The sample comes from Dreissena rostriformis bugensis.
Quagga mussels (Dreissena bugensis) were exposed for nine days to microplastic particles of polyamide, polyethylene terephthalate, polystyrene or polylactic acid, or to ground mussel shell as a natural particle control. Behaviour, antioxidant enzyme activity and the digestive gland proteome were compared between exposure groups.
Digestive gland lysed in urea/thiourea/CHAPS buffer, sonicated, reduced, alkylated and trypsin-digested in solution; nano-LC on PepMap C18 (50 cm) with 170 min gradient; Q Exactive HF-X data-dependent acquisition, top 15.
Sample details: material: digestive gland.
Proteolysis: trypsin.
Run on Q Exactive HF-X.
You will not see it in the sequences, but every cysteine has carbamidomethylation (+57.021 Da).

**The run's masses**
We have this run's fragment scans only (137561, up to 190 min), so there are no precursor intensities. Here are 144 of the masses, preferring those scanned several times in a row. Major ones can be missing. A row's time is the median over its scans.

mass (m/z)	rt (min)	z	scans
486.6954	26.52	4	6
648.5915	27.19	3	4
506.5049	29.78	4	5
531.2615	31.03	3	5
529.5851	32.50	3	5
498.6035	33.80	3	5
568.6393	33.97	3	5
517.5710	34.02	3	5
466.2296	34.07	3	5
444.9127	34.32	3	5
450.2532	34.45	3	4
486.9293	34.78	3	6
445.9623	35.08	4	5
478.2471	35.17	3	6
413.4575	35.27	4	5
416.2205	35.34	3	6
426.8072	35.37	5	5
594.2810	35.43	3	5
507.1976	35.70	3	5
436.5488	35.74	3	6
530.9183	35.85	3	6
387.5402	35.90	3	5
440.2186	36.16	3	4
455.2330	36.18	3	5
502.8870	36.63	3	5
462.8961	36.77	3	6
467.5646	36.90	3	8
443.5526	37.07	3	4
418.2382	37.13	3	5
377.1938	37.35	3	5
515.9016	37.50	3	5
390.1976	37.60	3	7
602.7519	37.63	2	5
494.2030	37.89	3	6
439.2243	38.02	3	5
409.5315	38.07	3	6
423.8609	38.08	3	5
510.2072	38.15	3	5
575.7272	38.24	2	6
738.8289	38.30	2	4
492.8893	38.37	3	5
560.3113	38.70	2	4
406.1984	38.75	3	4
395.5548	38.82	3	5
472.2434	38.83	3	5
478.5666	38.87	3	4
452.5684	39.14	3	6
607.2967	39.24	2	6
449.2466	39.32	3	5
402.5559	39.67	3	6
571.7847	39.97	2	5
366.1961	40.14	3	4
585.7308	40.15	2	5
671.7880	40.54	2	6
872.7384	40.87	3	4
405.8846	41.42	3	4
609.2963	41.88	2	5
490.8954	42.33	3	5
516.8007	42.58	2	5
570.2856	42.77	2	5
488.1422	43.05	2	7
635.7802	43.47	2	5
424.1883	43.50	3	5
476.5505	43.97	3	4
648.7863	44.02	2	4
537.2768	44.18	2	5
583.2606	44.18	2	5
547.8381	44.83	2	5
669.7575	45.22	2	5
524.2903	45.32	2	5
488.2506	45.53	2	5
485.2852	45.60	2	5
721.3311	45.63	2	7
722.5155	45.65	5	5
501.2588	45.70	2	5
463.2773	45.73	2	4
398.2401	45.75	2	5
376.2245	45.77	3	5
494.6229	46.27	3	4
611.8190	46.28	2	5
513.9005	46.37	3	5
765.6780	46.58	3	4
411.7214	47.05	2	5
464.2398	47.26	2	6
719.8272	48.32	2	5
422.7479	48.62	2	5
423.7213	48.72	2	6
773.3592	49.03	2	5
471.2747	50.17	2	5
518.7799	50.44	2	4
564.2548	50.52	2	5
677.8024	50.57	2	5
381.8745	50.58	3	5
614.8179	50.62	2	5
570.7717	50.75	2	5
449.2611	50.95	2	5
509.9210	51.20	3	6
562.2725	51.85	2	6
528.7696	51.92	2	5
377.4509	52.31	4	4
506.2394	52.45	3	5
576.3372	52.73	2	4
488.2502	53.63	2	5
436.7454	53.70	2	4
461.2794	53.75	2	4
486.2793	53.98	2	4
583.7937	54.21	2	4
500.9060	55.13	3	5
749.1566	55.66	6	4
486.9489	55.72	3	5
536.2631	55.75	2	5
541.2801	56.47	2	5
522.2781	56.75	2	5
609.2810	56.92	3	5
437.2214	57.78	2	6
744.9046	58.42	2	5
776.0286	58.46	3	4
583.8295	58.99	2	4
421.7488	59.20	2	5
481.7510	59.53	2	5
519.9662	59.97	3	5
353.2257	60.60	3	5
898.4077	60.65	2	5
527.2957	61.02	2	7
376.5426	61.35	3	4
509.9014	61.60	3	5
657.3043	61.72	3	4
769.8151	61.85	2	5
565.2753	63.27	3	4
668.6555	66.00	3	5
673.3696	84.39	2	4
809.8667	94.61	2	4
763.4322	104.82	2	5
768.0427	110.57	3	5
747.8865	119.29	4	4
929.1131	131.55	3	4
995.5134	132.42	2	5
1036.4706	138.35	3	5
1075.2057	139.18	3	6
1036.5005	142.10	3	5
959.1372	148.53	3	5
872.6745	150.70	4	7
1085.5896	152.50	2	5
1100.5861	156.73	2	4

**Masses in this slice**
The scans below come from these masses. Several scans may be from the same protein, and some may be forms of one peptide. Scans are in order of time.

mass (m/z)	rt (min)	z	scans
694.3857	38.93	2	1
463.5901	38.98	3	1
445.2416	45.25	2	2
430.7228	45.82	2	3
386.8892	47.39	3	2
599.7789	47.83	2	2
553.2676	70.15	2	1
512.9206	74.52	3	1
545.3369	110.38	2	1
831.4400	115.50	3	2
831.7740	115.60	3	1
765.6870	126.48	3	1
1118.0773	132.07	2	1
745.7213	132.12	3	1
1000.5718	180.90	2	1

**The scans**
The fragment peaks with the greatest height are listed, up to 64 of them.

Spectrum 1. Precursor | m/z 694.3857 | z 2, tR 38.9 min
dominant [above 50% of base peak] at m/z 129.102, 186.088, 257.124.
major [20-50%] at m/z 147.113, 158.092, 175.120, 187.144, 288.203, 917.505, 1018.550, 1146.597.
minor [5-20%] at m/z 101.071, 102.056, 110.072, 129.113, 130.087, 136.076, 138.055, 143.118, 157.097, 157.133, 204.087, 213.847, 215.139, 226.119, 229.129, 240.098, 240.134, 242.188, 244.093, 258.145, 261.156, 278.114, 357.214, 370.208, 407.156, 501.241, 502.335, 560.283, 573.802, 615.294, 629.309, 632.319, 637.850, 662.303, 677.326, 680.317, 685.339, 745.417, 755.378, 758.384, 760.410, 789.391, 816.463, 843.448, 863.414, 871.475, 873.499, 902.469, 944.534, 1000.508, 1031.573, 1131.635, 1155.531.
First choice: NAALTTANEKLNK, probability 90%
Peaks accounted for: 147.113 -> y1 | 261.156 -> y2 | 502.335 -> y4 | 745.417 -> y6 | 816.463 -> y7 | 917.505 -> y8 | 1018.550 -> y9 | 1131.635 -> y10 | 186.088 -> b2 | 257.124 -> b3 | 370.208 -> b4 | 129.102 -> y1-H2O | 130.087 -> y1-NH3 | 357.214 -> y3-NH3 | 240.098 -> b3-NH3 | 158.092 -> a2 | 229.129 -> a3 | 102.056 -> immonium E

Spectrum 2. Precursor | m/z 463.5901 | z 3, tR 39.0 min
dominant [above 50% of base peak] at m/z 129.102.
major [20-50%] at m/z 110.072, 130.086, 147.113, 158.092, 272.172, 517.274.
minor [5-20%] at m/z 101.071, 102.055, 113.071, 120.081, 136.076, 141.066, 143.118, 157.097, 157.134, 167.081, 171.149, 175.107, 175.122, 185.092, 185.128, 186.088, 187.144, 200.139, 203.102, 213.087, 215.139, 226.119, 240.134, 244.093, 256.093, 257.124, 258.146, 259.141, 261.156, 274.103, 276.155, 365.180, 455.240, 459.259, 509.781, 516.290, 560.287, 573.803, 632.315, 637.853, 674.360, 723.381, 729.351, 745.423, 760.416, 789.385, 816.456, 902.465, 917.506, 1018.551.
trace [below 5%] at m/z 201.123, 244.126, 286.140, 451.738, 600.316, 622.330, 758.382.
First choice: NAALTTANEKLNK at M+1, probability 99%
Peaks accounted for: 147.113 -> y1 | 261.156 -> y2 | 745.423 -> y6 | 816.456 -> y7 | 917.506 -> y8 | 459.259 -> y8++ | 1018.551 -> y9 | 509.781 -> y9++ | 186.088 -> b2 | 257.124 -> b3 | 129.102 -> y1-H2O | 130.086 -> y1-NH3 | 158.092 -> a2 | 102.055 -> immonium E

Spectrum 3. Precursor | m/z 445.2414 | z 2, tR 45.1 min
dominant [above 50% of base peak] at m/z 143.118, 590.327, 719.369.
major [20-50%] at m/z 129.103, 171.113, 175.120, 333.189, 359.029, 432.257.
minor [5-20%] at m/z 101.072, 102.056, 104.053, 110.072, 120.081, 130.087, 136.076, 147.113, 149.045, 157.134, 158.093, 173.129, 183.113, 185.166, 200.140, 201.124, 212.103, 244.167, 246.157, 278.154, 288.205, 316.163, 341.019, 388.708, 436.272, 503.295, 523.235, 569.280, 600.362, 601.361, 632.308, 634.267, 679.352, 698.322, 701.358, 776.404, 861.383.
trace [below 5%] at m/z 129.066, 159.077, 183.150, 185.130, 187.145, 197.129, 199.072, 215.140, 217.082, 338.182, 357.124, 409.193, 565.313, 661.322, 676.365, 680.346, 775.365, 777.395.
First choice: GIESAVSAR, probability 99%
Peaks accounted for: 175.120 -> y1 | 246.157 -> y2 | 333.189 -> y3 | 432.257 -> y4 | 503.295 -> y5 | 590.327 -> y6 | 719.369 -> y7 | 171.113 -> b2 | 158.093 -> y1-NH3 | 316.163 -> y3-NH3 | 701.358 -> y7-H2O | 143.118 -> a2 | 159.077 -> internal SA | 199.072 -> internal ES-H2O | 217.082 -> internal ES | 102.056 -> immonium E

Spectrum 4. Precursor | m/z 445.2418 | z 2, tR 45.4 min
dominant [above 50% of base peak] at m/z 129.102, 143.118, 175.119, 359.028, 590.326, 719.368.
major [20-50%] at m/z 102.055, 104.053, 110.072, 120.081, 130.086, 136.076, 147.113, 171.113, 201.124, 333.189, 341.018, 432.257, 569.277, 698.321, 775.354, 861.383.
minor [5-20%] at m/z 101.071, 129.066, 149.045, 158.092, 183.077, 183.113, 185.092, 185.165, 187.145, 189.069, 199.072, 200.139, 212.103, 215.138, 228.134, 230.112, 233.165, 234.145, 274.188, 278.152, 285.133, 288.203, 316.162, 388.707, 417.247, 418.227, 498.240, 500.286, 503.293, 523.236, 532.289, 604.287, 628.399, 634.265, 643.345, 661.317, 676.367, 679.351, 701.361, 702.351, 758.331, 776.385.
The same precursor as scan 3 and at about the same time. Shared peaks include scan 3's b2, y1, y3, y4, y5, y6 and y7.
First choice: GIESAVSAR, probability 99%
Peaks accounted for: 175.119 -> y1 | 333.189 -> y3 | 432.257 -> y4 | 503.293 -> y5 | 590.326 -> y6 | 719.368 -> y7 | 171.113 -> b2 | 158.092 -> y1-NH3 | 316.162 -> y3-NH3 | 701.361 -> y7-H2O | 143.118 -> a2 | 102.055 -> immonium E
Further peaks fit a co-eluting peptide: MGATIYEAGHER, charge 3, m/z 445.54; its peaks: 189.069 -> b2 | 498.240 -> y4 | 569.277 -> y5 | 698.321 -> y6 | 861.383 -> y7

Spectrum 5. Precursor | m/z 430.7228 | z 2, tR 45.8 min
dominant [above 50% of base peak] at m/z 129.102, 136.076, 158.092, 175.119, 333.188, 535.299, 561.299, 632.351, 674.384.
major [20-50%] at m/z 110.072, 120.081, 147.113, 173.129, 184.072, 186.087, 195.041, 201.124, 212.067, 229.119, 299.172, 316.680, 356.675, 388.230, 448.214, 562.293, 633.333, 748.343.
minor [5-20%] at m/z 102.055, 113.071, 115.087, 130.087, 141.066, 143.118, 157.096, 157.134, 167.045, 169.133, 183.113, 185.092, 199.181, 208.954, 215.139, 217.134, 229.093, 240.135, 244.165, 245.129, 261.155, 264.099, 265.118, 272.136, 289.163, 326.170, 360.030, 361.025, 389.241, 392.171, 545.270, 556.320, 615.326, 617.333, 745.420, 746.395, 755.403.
First choice: NNPFVNR, probability 99%
Peaks accounted for: 175.119 -> y1 | 289.163 -> y2 | 388.230 -> y3 | 535.299 -> y4 | 632.351 -> y5 | 316.680 -> y5++ | 746.395 -> y6 | 229.093 -> b2 | 158.092 -> y1-NH3 | 272.136 -> y2-NH3 | 615.326 -> y5-NH3 | 212.067 -> b2-NH3 | 120.081 -> immonium F

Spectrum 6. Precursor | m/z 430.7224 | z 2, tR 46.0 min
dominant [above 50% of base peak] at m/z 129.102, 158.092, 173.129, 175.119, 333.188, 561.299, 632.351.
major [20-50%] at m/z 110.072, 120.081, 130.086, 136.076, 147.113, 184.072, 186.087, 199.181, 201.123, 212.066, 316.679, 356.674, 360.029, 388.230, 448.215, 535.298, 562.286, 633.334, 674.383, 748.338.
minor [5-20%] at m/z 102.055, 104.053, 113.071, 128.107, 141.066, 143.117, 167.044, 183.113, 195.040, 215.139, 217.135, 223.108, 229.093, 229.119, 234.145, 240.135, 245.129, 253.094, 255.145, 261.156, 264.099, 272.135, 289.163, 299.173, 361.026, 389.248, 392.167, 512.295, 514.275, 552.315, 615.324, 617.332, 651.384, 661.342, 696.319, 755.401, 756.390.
Same precursor as scan 5 and at about the same time. Recurring here: scan 5's b2, y1, y2, y3, y4, y5 and y5++.
First choice: NNPFVNR, probability 95%
Peaks accounted for: 175.119 -> y1 | 289.163 -> y2 | 388.230 -> y3 | 535.298 -> y4 | 632.351 -> y5 | 316.679 -> y5++ | 229.093 -> b2 | 158.092 -> y1-NH3 | 272.135 -> y2-NH3 | 615.324 -> y5-NH3 | 212.066 -> b2-NH3 | 120.081 -> immonium F

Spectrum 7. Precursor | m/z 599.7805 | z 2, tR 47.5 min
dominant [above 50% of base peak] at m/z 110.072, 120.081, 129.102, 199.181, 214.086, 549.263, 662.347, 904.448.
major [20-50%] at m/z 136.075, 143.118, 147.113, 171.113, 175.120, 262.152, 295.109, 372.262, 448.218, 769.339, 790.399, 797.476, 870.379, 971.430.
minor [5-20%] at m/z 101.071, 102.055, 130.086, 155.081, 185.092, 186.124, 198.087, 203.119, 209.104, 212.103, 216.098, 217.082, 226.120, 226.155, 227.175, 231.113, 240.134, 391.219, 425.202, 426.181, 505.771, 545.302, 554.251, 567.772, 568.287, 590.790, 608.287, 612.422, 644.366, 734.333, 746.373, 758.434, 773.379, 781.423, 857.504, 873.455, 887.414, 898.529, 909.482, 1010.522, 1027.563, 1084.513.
First choice: FM[Oxidation]NQLTGESR, probability 99%
Peaks accounted for: 175.120 -> y1 | 262.152 -> y2 | 448.218 -> y4 | 549.263 -> y5 | 662.347 -> y6 | 790.399 -> y7 | 904.448 -> y8 | 295.109 -> b2 | 773.379 -> y7-NH3 | 887.414 -> y8-NH3 | 231.113 -> b2-CH4SO | 101.071 -> immonium Q | 102.055 -> immonium E | 120.081 -> immonium F

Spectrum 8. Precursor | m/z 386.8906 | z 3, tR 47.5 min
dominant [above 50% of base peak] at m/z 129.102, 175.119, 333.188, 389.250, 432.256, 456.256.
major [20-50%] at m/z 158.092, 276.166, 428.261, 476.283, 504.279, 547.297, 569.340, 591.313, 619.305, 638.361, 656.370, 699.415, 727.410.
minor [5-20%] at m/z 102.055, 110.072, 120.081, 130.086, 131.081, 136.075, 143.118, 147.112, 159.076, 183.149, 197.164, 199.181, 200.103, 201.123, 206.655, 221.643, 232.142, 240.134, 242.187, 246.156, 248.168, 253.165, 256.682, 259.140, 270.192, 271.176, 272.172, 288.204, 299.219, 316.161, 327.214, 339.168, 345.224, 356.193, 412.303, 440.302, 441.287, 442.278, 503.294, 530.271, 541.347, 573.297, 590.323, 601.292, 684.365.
Relative to scan 4, this peptide measures about 269.18 Da heavier. Shared peaks include scan 4's y1, y3, y4, y5 and y6. Shifted by that mass: that scan's b2 to 440.302 (b4 here).
First choice: LRGIESAVSAR, probability 99%
Peaks accounted for: 175.119 -> y1 | 246.156 -> y2 | 333.188 -> y3 | 432.256 -> y4 | 503.294 -> y5 | 590.323 -> y6 | 270.192 -> b2 | 327.214 -> b3 | 440.302 -> b4 | 569.340 -> b5 | 656.370 -> b6 | 727.410 -> b7 | 158.092 -> y1-NH3 | 316.161 -> y3-NH3 | 573.297 -> y6-NH3 | 253.165 -> b2-NH3 | 276.166 -> b5-H2O++ | 638.361 -> b6-H2O | 299.219 -> a3 | 412.303 -> a4 | 541.347 -> a5 | 699.415 -> a7 | 456.256 -> internal RGIE | 102.055 -> immonium E

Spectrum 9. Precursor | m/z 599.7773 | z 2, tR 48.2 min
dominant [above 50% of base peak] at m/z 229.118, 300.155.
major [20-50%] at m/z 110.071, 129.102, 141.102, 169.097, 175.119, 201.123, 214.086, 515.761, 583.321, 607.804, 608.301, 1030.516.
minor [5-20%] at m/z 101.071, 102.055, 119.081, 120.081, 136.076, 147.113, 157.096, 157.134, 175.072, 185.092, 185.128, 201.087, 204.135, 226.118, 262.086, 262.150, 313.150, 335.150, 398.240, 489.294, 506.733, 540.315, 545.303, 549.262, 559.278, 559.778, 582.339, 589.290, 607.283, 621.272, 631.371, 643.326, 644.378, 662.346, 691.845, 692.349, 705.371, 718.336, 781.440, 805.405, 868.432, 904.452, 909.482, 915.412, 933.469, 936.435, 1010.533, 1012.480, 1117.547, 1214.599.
Same precursor as scan 7. Recurring here: that scan's y1, y2, y5, y6 and y8.
First choice: FM[Oxidation]NQLTGESR, probability 90%
Peaks accounted for: 175.119 -> y1 | 262.150 -> y2 | 549.262 -> y5 | 662.346 -> y6 | 904.452 -> y8 | 101.071 -> immonium Q | 102.055 -> immonium E | 120.081 -> immonium F

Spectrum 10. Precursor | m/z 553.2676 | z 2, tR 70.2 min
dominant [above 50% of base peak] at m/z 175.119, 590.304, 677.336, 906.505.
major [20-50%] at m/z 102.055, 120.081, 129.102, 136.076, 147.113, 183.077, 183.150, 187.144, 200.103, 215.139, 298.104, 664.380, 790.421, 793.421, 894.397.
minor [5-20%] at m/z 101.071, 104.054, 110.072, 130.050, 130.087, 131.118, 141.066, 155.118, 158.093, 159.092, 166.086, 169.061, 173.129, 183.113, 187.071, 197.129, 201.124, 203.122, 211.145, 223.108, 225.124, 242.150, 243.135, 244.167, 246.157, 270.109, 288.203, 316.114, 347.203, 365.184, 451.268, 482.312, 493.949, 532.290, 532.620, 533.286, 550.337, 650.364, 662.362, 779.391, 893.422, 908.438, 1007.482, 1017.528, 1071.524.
First choice: EGELSGWTAR, probability 99%
Peaks accounted for: 175.119 -> y1 | 246.157 -> y2 | 347.203 -> y3 | 533.286 -> y4 | 590.304 -> y5 | 677.336 -> y6 | 790.421 -> y7 | 187.071 -> b2 | 316.114 -> b3 | 158.093 -> y1-NH3 | 169.061 -> b2-H2O | 298.104 -> b3-H2O | 102.055 -> a1 | 159.092 -> immonium W

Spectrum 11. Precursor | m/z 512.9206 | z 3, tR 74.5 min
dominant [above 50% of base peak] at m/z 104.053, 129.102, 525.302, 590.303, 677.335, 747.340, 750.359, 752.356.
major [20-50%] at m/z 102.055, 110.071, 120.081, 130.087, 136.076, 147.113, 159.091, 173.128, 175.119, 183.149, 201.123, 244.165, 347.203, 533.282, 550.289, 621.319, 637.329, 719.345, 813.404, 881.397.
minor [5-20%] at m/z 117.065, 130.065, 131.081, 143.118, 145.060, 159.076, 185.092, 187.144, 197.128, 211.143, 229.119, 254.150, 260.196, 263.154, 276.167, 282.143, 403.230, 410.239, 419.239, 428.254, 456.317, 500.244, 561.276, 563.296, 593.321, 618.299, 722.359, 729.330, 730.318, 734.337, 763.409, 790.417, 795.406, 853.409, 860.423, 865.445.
Relative to scan 10, this peptide measures about 431.22 Da heavier. The peaks in common include scan 10's y1, y3, y4, y5, y6 and y7. Shifted by that mass: scan 10's b2 to 618.299 (b5 here), b3 to 747.340 (b6 here).
First choice: QRFEGELSGWTAR, probability 99%
Peaks accounted for: 175.119 -> y1 | 347.203 -> y3 | 533.282 -> y4 | 590.303 -> y5 | 677.335 -> y6 | 790.417 -> y7 | 561.276 -> b4 | 618.299 -> b5 | 747.340 -> b6 | 860.423 -> b7 | 729.330 -> b6-H2O | 730.318 -> b6-NH3 | 719.345 -> a6 | 102.055 -> immonium E | 120.081 -> immonium F | 159.091 -> immonium W

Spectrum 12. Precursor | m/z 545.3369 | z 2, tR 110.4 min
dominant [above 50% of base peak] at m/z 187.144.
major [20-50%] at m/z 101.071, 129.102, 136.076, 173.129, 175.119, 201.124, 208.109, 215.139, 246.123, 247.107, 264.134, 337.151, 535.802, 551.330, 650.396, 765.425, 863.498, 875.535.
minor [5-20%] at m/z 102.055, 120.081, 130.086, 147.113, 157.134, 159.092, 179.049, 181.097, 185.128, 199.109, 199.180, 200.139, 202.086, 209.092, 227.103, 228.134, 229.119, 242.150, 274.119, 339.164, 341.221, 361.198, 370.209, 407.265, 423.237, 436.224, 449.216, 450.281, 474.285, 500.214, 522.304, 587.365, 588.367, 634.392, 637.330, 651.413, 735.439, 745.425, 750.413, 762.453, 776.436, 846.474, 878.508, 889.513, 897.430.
First choice: TLLQQVFLK, probability 99%
Peaks accounted for: 147.113 -> y1 | 407.265 -> y3 | 634.392 -> y5 | 762.453 -> y6 | 875.535 -> y7 | 215.139 -> b2 | 129.102 -> y1-H2O | 130.086 -> y1-NH3 | 745.425 -> y6-NH3 | 187.144 -> a2 | 370.209 -> internal LQQ | 101.071 -> immonium Q | 120.081 -> immonium F

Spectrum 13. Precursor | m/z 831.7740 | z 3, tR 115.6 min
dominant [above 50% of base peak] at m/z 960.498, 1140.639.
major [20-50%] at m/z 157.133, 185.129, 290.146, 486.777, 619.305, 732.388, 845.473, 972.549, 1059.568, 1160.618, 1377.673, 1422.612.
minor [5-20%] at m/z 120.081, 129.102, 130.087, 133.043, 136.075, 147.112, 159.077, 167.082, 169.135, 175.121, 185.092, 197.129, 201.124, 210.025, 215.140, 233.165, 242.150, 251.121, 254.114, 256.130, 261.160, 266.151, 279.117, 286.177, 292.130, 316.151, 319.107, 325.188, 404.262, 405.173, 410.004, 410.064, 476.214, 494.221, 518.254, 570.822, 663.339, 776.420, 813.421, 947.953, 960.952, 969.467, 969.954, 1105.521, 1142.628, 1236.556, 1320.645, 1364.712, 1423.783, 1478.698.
First choice: TTAGYIFLDSPSVPAPVISGDKTR at M+1, probability 90%
Peaks accounted for: 175.121 -> y1 | 404.262 -> y3 | 663.339 -> y6 | 776.420 -> y7 | 972.549 -> y9 | 486.777 -> y9++ | 1140.639 -> y11 | 570.822 -> y11++ | 1423.783 -> y14 | 813.421 -> y16++ | 494.221 -> b5 | 185.092 -> b2-H2O | 256.130 -> b3-H2O | 476.214 -> b5-H2O | 266.151 -> internal PAP | 292.130 -> internal AGY | 316.151 -> internal LDS | 120.081 -> immonium F | 136.075 -> immonium Y

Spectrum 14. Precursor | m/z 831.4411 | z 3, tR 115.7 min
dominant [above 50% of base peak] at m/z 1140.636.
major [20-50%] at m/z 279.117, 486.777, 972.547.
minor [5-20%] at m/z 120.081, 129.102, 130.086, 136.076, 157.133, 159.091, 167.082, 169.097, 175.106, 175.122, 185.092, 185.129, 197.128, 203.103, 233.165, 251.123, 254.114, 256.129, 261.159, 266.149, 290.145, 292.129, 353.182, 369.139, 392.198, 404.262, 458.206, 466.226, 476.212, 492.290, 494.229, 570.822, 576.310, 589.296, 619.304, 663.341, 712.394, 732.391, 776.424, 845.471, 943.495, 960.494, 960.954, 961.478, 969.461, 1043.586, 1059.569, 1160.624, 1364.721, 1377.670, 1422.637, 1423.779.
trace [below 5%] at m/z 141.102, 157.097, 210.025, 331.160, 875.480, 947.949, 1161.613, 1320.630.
First choice: TTAGYIFLDSPSVPAPVISGDKTR, probability 99%
Peaks accounted for: 175.122 -> y1 | 404.262 -> y3 | 576.310 -> y5 | 663.341 -> y6 | 776.424 -> y7 | 972.547 -> y9 | 486.777 -> y9++ | 1043.586 -> y10 | 1140.636 -> y11 | 570.822 -> y11++ | 1423.779 -> y14 | 712.394 -> y14++ | 943.495 -> y18++ | 203.103 -> b2 | 331.160 -> b4 | 494.229 -> b5 | 185.092 -> b2-H2O | 256.129 -> b3-H2O | 476.212 -> b5-H2O | 589.296 -> b6-H2O | 175.106 -> a2 | 466.226 -> a5 | 141.102 -> internal PA-CO | 169.097 -> internal PA | 197.128 -> internal VP | 233.165 -> internal IF-CO | 261.159 -> internal IF | 266.149 -> internal PAP | 292.129 -> internal AGY | 120.081 -> immonium F | 136.076 -> immonium Y

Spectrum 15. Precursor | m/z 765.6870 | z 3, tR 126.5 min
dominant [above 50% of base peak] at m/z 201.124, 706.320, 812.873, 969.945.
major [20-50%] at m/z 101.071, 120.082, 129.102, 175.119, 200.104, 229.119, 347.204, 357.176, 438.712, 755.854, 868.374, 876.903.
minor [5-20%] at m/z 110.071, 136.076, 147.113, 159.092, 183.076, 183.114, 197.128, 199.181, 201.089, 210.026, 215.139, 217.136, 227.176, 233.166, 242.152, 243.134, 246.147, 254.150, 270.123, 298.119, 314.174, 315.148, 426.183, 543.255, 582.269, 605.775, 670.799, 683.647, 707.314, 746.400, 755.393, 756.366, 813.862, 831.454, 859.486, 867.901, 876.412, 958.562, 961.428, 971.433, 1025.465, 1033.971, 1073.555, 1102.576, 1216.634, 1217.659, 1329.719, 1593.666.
First choice: no confident match

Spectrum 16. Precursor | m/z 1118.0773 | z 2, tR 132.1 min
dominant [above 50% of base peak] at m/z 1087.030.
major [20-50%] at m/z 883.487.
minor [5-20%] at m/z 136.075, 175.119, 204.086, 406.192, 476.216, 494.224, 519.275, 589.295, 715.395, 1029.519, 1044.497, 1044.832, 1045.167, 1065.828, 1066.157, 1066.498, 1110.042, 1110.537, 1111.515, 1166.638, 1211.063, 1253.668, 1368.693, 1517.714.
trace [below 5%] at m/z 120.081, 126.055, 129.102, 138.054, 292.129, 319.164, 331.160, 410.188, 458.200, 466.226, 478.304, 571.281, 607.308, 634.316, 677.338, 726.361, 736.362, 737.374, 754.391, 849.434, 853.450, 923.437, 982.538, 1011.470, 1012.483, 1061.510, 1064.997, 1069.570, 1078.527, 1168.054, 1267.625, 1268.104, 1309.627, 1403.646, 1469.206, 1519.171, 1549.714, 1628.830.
Relative to scan 14, the neutral mass is about 257.16 Da lighter. Recurring here: that scan's b4 and b5. Shifted by that mass: that scan's y7 to 519.275 (y5 here), y9 to 715.395 (y7 here), y11 to 883.487 (y9 here), y14 to 1166.638 (y12 here).
First choice: TTAGYIFLDSPSVPAPVISGDK, probability 99%
Peaks accounted for: 319.164 -> y3 | 406.192 -> y4 | 519.275 -> y5 | 715.395 -> y7 | 883.487 -> y9 | 1069.570 -> y11 | 1166.638 -> y12 | 1253.668 -> y13 | 1368.693 -> y14 | 1628.830 -> y16 | 331.160 -> b4 | 494.224 -> b5 | 607.308 -> b6 | 129.102 -> y1-H2O | 476.216 -> b5-H2O | 589.295 -> b6-H2O | 736.362 -> b7-H2O | 466.226 -> a5 | 292.129 -> internal AGY | 478.304 -> internal PAPVI | 120.081 -> immonium F | 136.075 -> immonium Y

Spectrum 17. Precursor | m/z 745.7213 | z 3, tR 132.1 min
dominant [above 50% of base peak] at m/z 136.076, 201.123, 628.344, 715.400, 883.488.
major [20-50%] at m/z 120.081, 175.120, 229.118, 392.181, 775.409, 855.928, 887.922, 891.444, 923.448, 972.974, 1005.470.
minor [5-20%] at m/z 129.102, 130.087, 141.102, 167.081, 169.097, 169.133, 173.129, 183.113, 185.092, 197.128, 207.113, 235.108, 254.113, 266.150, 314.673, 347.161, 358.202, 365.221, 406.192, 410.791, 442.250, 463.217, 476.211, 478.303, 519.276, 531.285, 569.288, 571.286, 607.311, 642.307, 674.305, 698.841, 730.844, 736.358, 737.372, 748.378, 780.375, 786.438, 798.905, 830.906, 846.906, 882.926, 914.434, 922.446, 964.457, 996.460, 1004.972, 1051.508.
The same neutral mass as scan 16, at another charge and at about the same time. Recurring here: scan 16's b6, y4, y5, y7 and y9.
First choice: TTAGYIFLDSPSVPAPVISGDK, probability 90%
Peaks accounted for: 406.192 -> y4 | 519.276 -> y5 | 715.400 -> y7 | 358.202 -> y7++ | 786.438 -> y8 | 883.488 -> y9 | 442.250 -> y9++ | 607.311 -> b6 | 129.102 -> y1-H2O | 130.087 -> y1-NH3 | 185.092 -> b2-H2O | 476.211 -> b5-H2O | 736.358 -> b7-H2O | 1051.508 -> b10-H2O | 266.150 -> internal PAP | 365.221 -> internal VPAP | 463.217 -> internal FLDS | 478.303 -> internal PAPVI | 120.081 -> immonium F | 136.076 -> immonium Y

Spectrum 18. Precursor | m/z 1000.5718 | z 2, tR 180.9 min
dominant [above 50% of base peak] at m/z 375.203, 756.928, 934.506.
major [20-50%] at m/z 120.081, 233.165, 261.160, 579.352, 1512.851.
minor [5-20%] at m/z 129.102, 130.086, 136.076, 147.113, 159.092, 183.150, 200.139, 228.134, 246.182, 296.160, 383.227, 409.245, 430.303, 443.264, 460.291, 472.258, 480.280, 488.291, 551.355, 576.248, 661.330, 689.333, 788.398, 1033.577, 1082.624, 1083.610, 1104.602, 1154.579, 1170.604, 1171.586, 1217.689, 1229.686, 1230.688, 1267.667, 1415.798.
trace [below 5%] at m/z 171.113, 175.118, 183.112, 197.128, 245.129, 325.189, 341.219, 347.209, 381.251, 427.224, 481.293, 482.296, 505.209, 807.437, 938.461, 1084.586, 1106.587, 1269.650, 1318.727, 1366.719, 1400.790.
First choice: FLNLPPTLAVPMFEALVK, probability 99%
Peaks accounted for: 147.113 -> y1 | 246.182 -> y2 | 430.303 -> y4 | 934.506 -> y8 | 1033.577 -> y9 | 1104.602 -> y10 | 1217.689 -> y11 | 1415.798 -> y13 | 1512.851 -> y14 | 756.928 -> y14++ | 261.160 -> b2 | 375.203 -> b3 | 488.291 -> b4 | 129.102 -> y1-H2O | 130.086 -> y1-NH3 | 233.165 -> a2 | 347.209 -> a3 | 460.291 -> a4 | 171.113 -> internal AV | 197.128 -> internal VP | 200.139 -> internal LN-CO | 228.134 -> internal LN | 296.160 -> internal PPT | 325.189 -> internal NLP | 341.219 -> internal LNL | 381.251 -> internal LAVP | 383.227 -> internal PTLA | 409.245 -> internal LPPT | 480.280 -> internal PPTLA | 482.296 -> internal PTLAV | 505.209 -> internal PMFE | 576.248 -> internal PMFEA | 579.352 -> internal PPTLAV | 689.333 -> internal PMFEAL | 120.081 -> immonium F

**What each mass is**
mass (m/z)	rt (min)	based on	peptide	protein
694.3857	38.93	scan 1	NAALTTANEKLNK	MICOS complex subunit MIC60 (A0A9D4EQH3)
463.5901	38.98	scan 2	NAALTTANEKLNK at M+1	MICOS complex subunit MIC60 (A0A9D4EQH3)
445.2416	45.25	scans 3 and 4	GIESAVSAR	MICOS complex subunit MIC60 (A0A9D4EQH3)
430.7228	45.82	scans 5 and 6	NNPFVNR	MICOS complex subunit MIC60 (A0A9D4EQH3)
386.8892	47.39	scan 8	LRGIESAVSAR	MICOS complex subunit MIC60 (A0A9D4EQH3)
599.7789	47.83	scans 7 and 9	FM[Oxidation]NQLTGESR	MICOS complex subunit MIC60 (A0A9D4EQH3)
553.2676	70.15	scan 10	EGELSGWTAR	MICOS complex subunit MIC60 (A0A9D4EQH3)
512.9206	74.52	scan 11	QRFEGELSGWTAR	MICOS complex subunit MIC60 (A0A9D4EQH3)
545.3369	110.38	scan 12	TLLQQVFLK	Protein BCCIP homolog (A0A9D4EXY8)
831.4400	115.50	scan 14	TTAGYIFLDSPSVPAPVISGDKTR	MICOS complex subunit MIC60 (A0A9D4EQH3)
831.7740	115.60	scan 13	TTAGYIFLDSPSVPAPVISGDKTR at M+1	MICOS complex subunit MIC60 (A0A9D4EQH3)
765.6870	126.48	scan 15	unassigned	-
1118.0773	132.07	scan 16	TTAGYIFLDSPSVPAPVISGDK	MICOS complex subunit MIC60 (A0A9D4EQH3)
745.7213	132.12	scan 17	TTAGYIFLDSPSVPAPVISGDK	MICOS complex subunit MIC60 (A0A9D4EQH3)
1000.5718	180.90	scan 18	FLNLPPTLAVPMFEALVK	Protein BCCIP homolog (A0A9D4EXY8)

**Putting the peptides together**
- Scans 1, 2, 3, 4, 5, 6, 7, 8, 9, 10, 11, 13, 14, 16 and 17: 9 peptides of MICOS complex subunit MIC60 (DPMN_163049, A0A9D4EQH3, Dreissena polymorpha). These scans cover residues 143-166, 339-351, 568-591, 645-651 and 750-759 of its 795 residues.
- Scans 12 and 18: 2 peptides of Protein BCCIP homolog (DPMN_165851, A0A9D4EXY8, Dreissena polymorpha). These scans cover residues 62-70 and 171-188 of its 290 residues.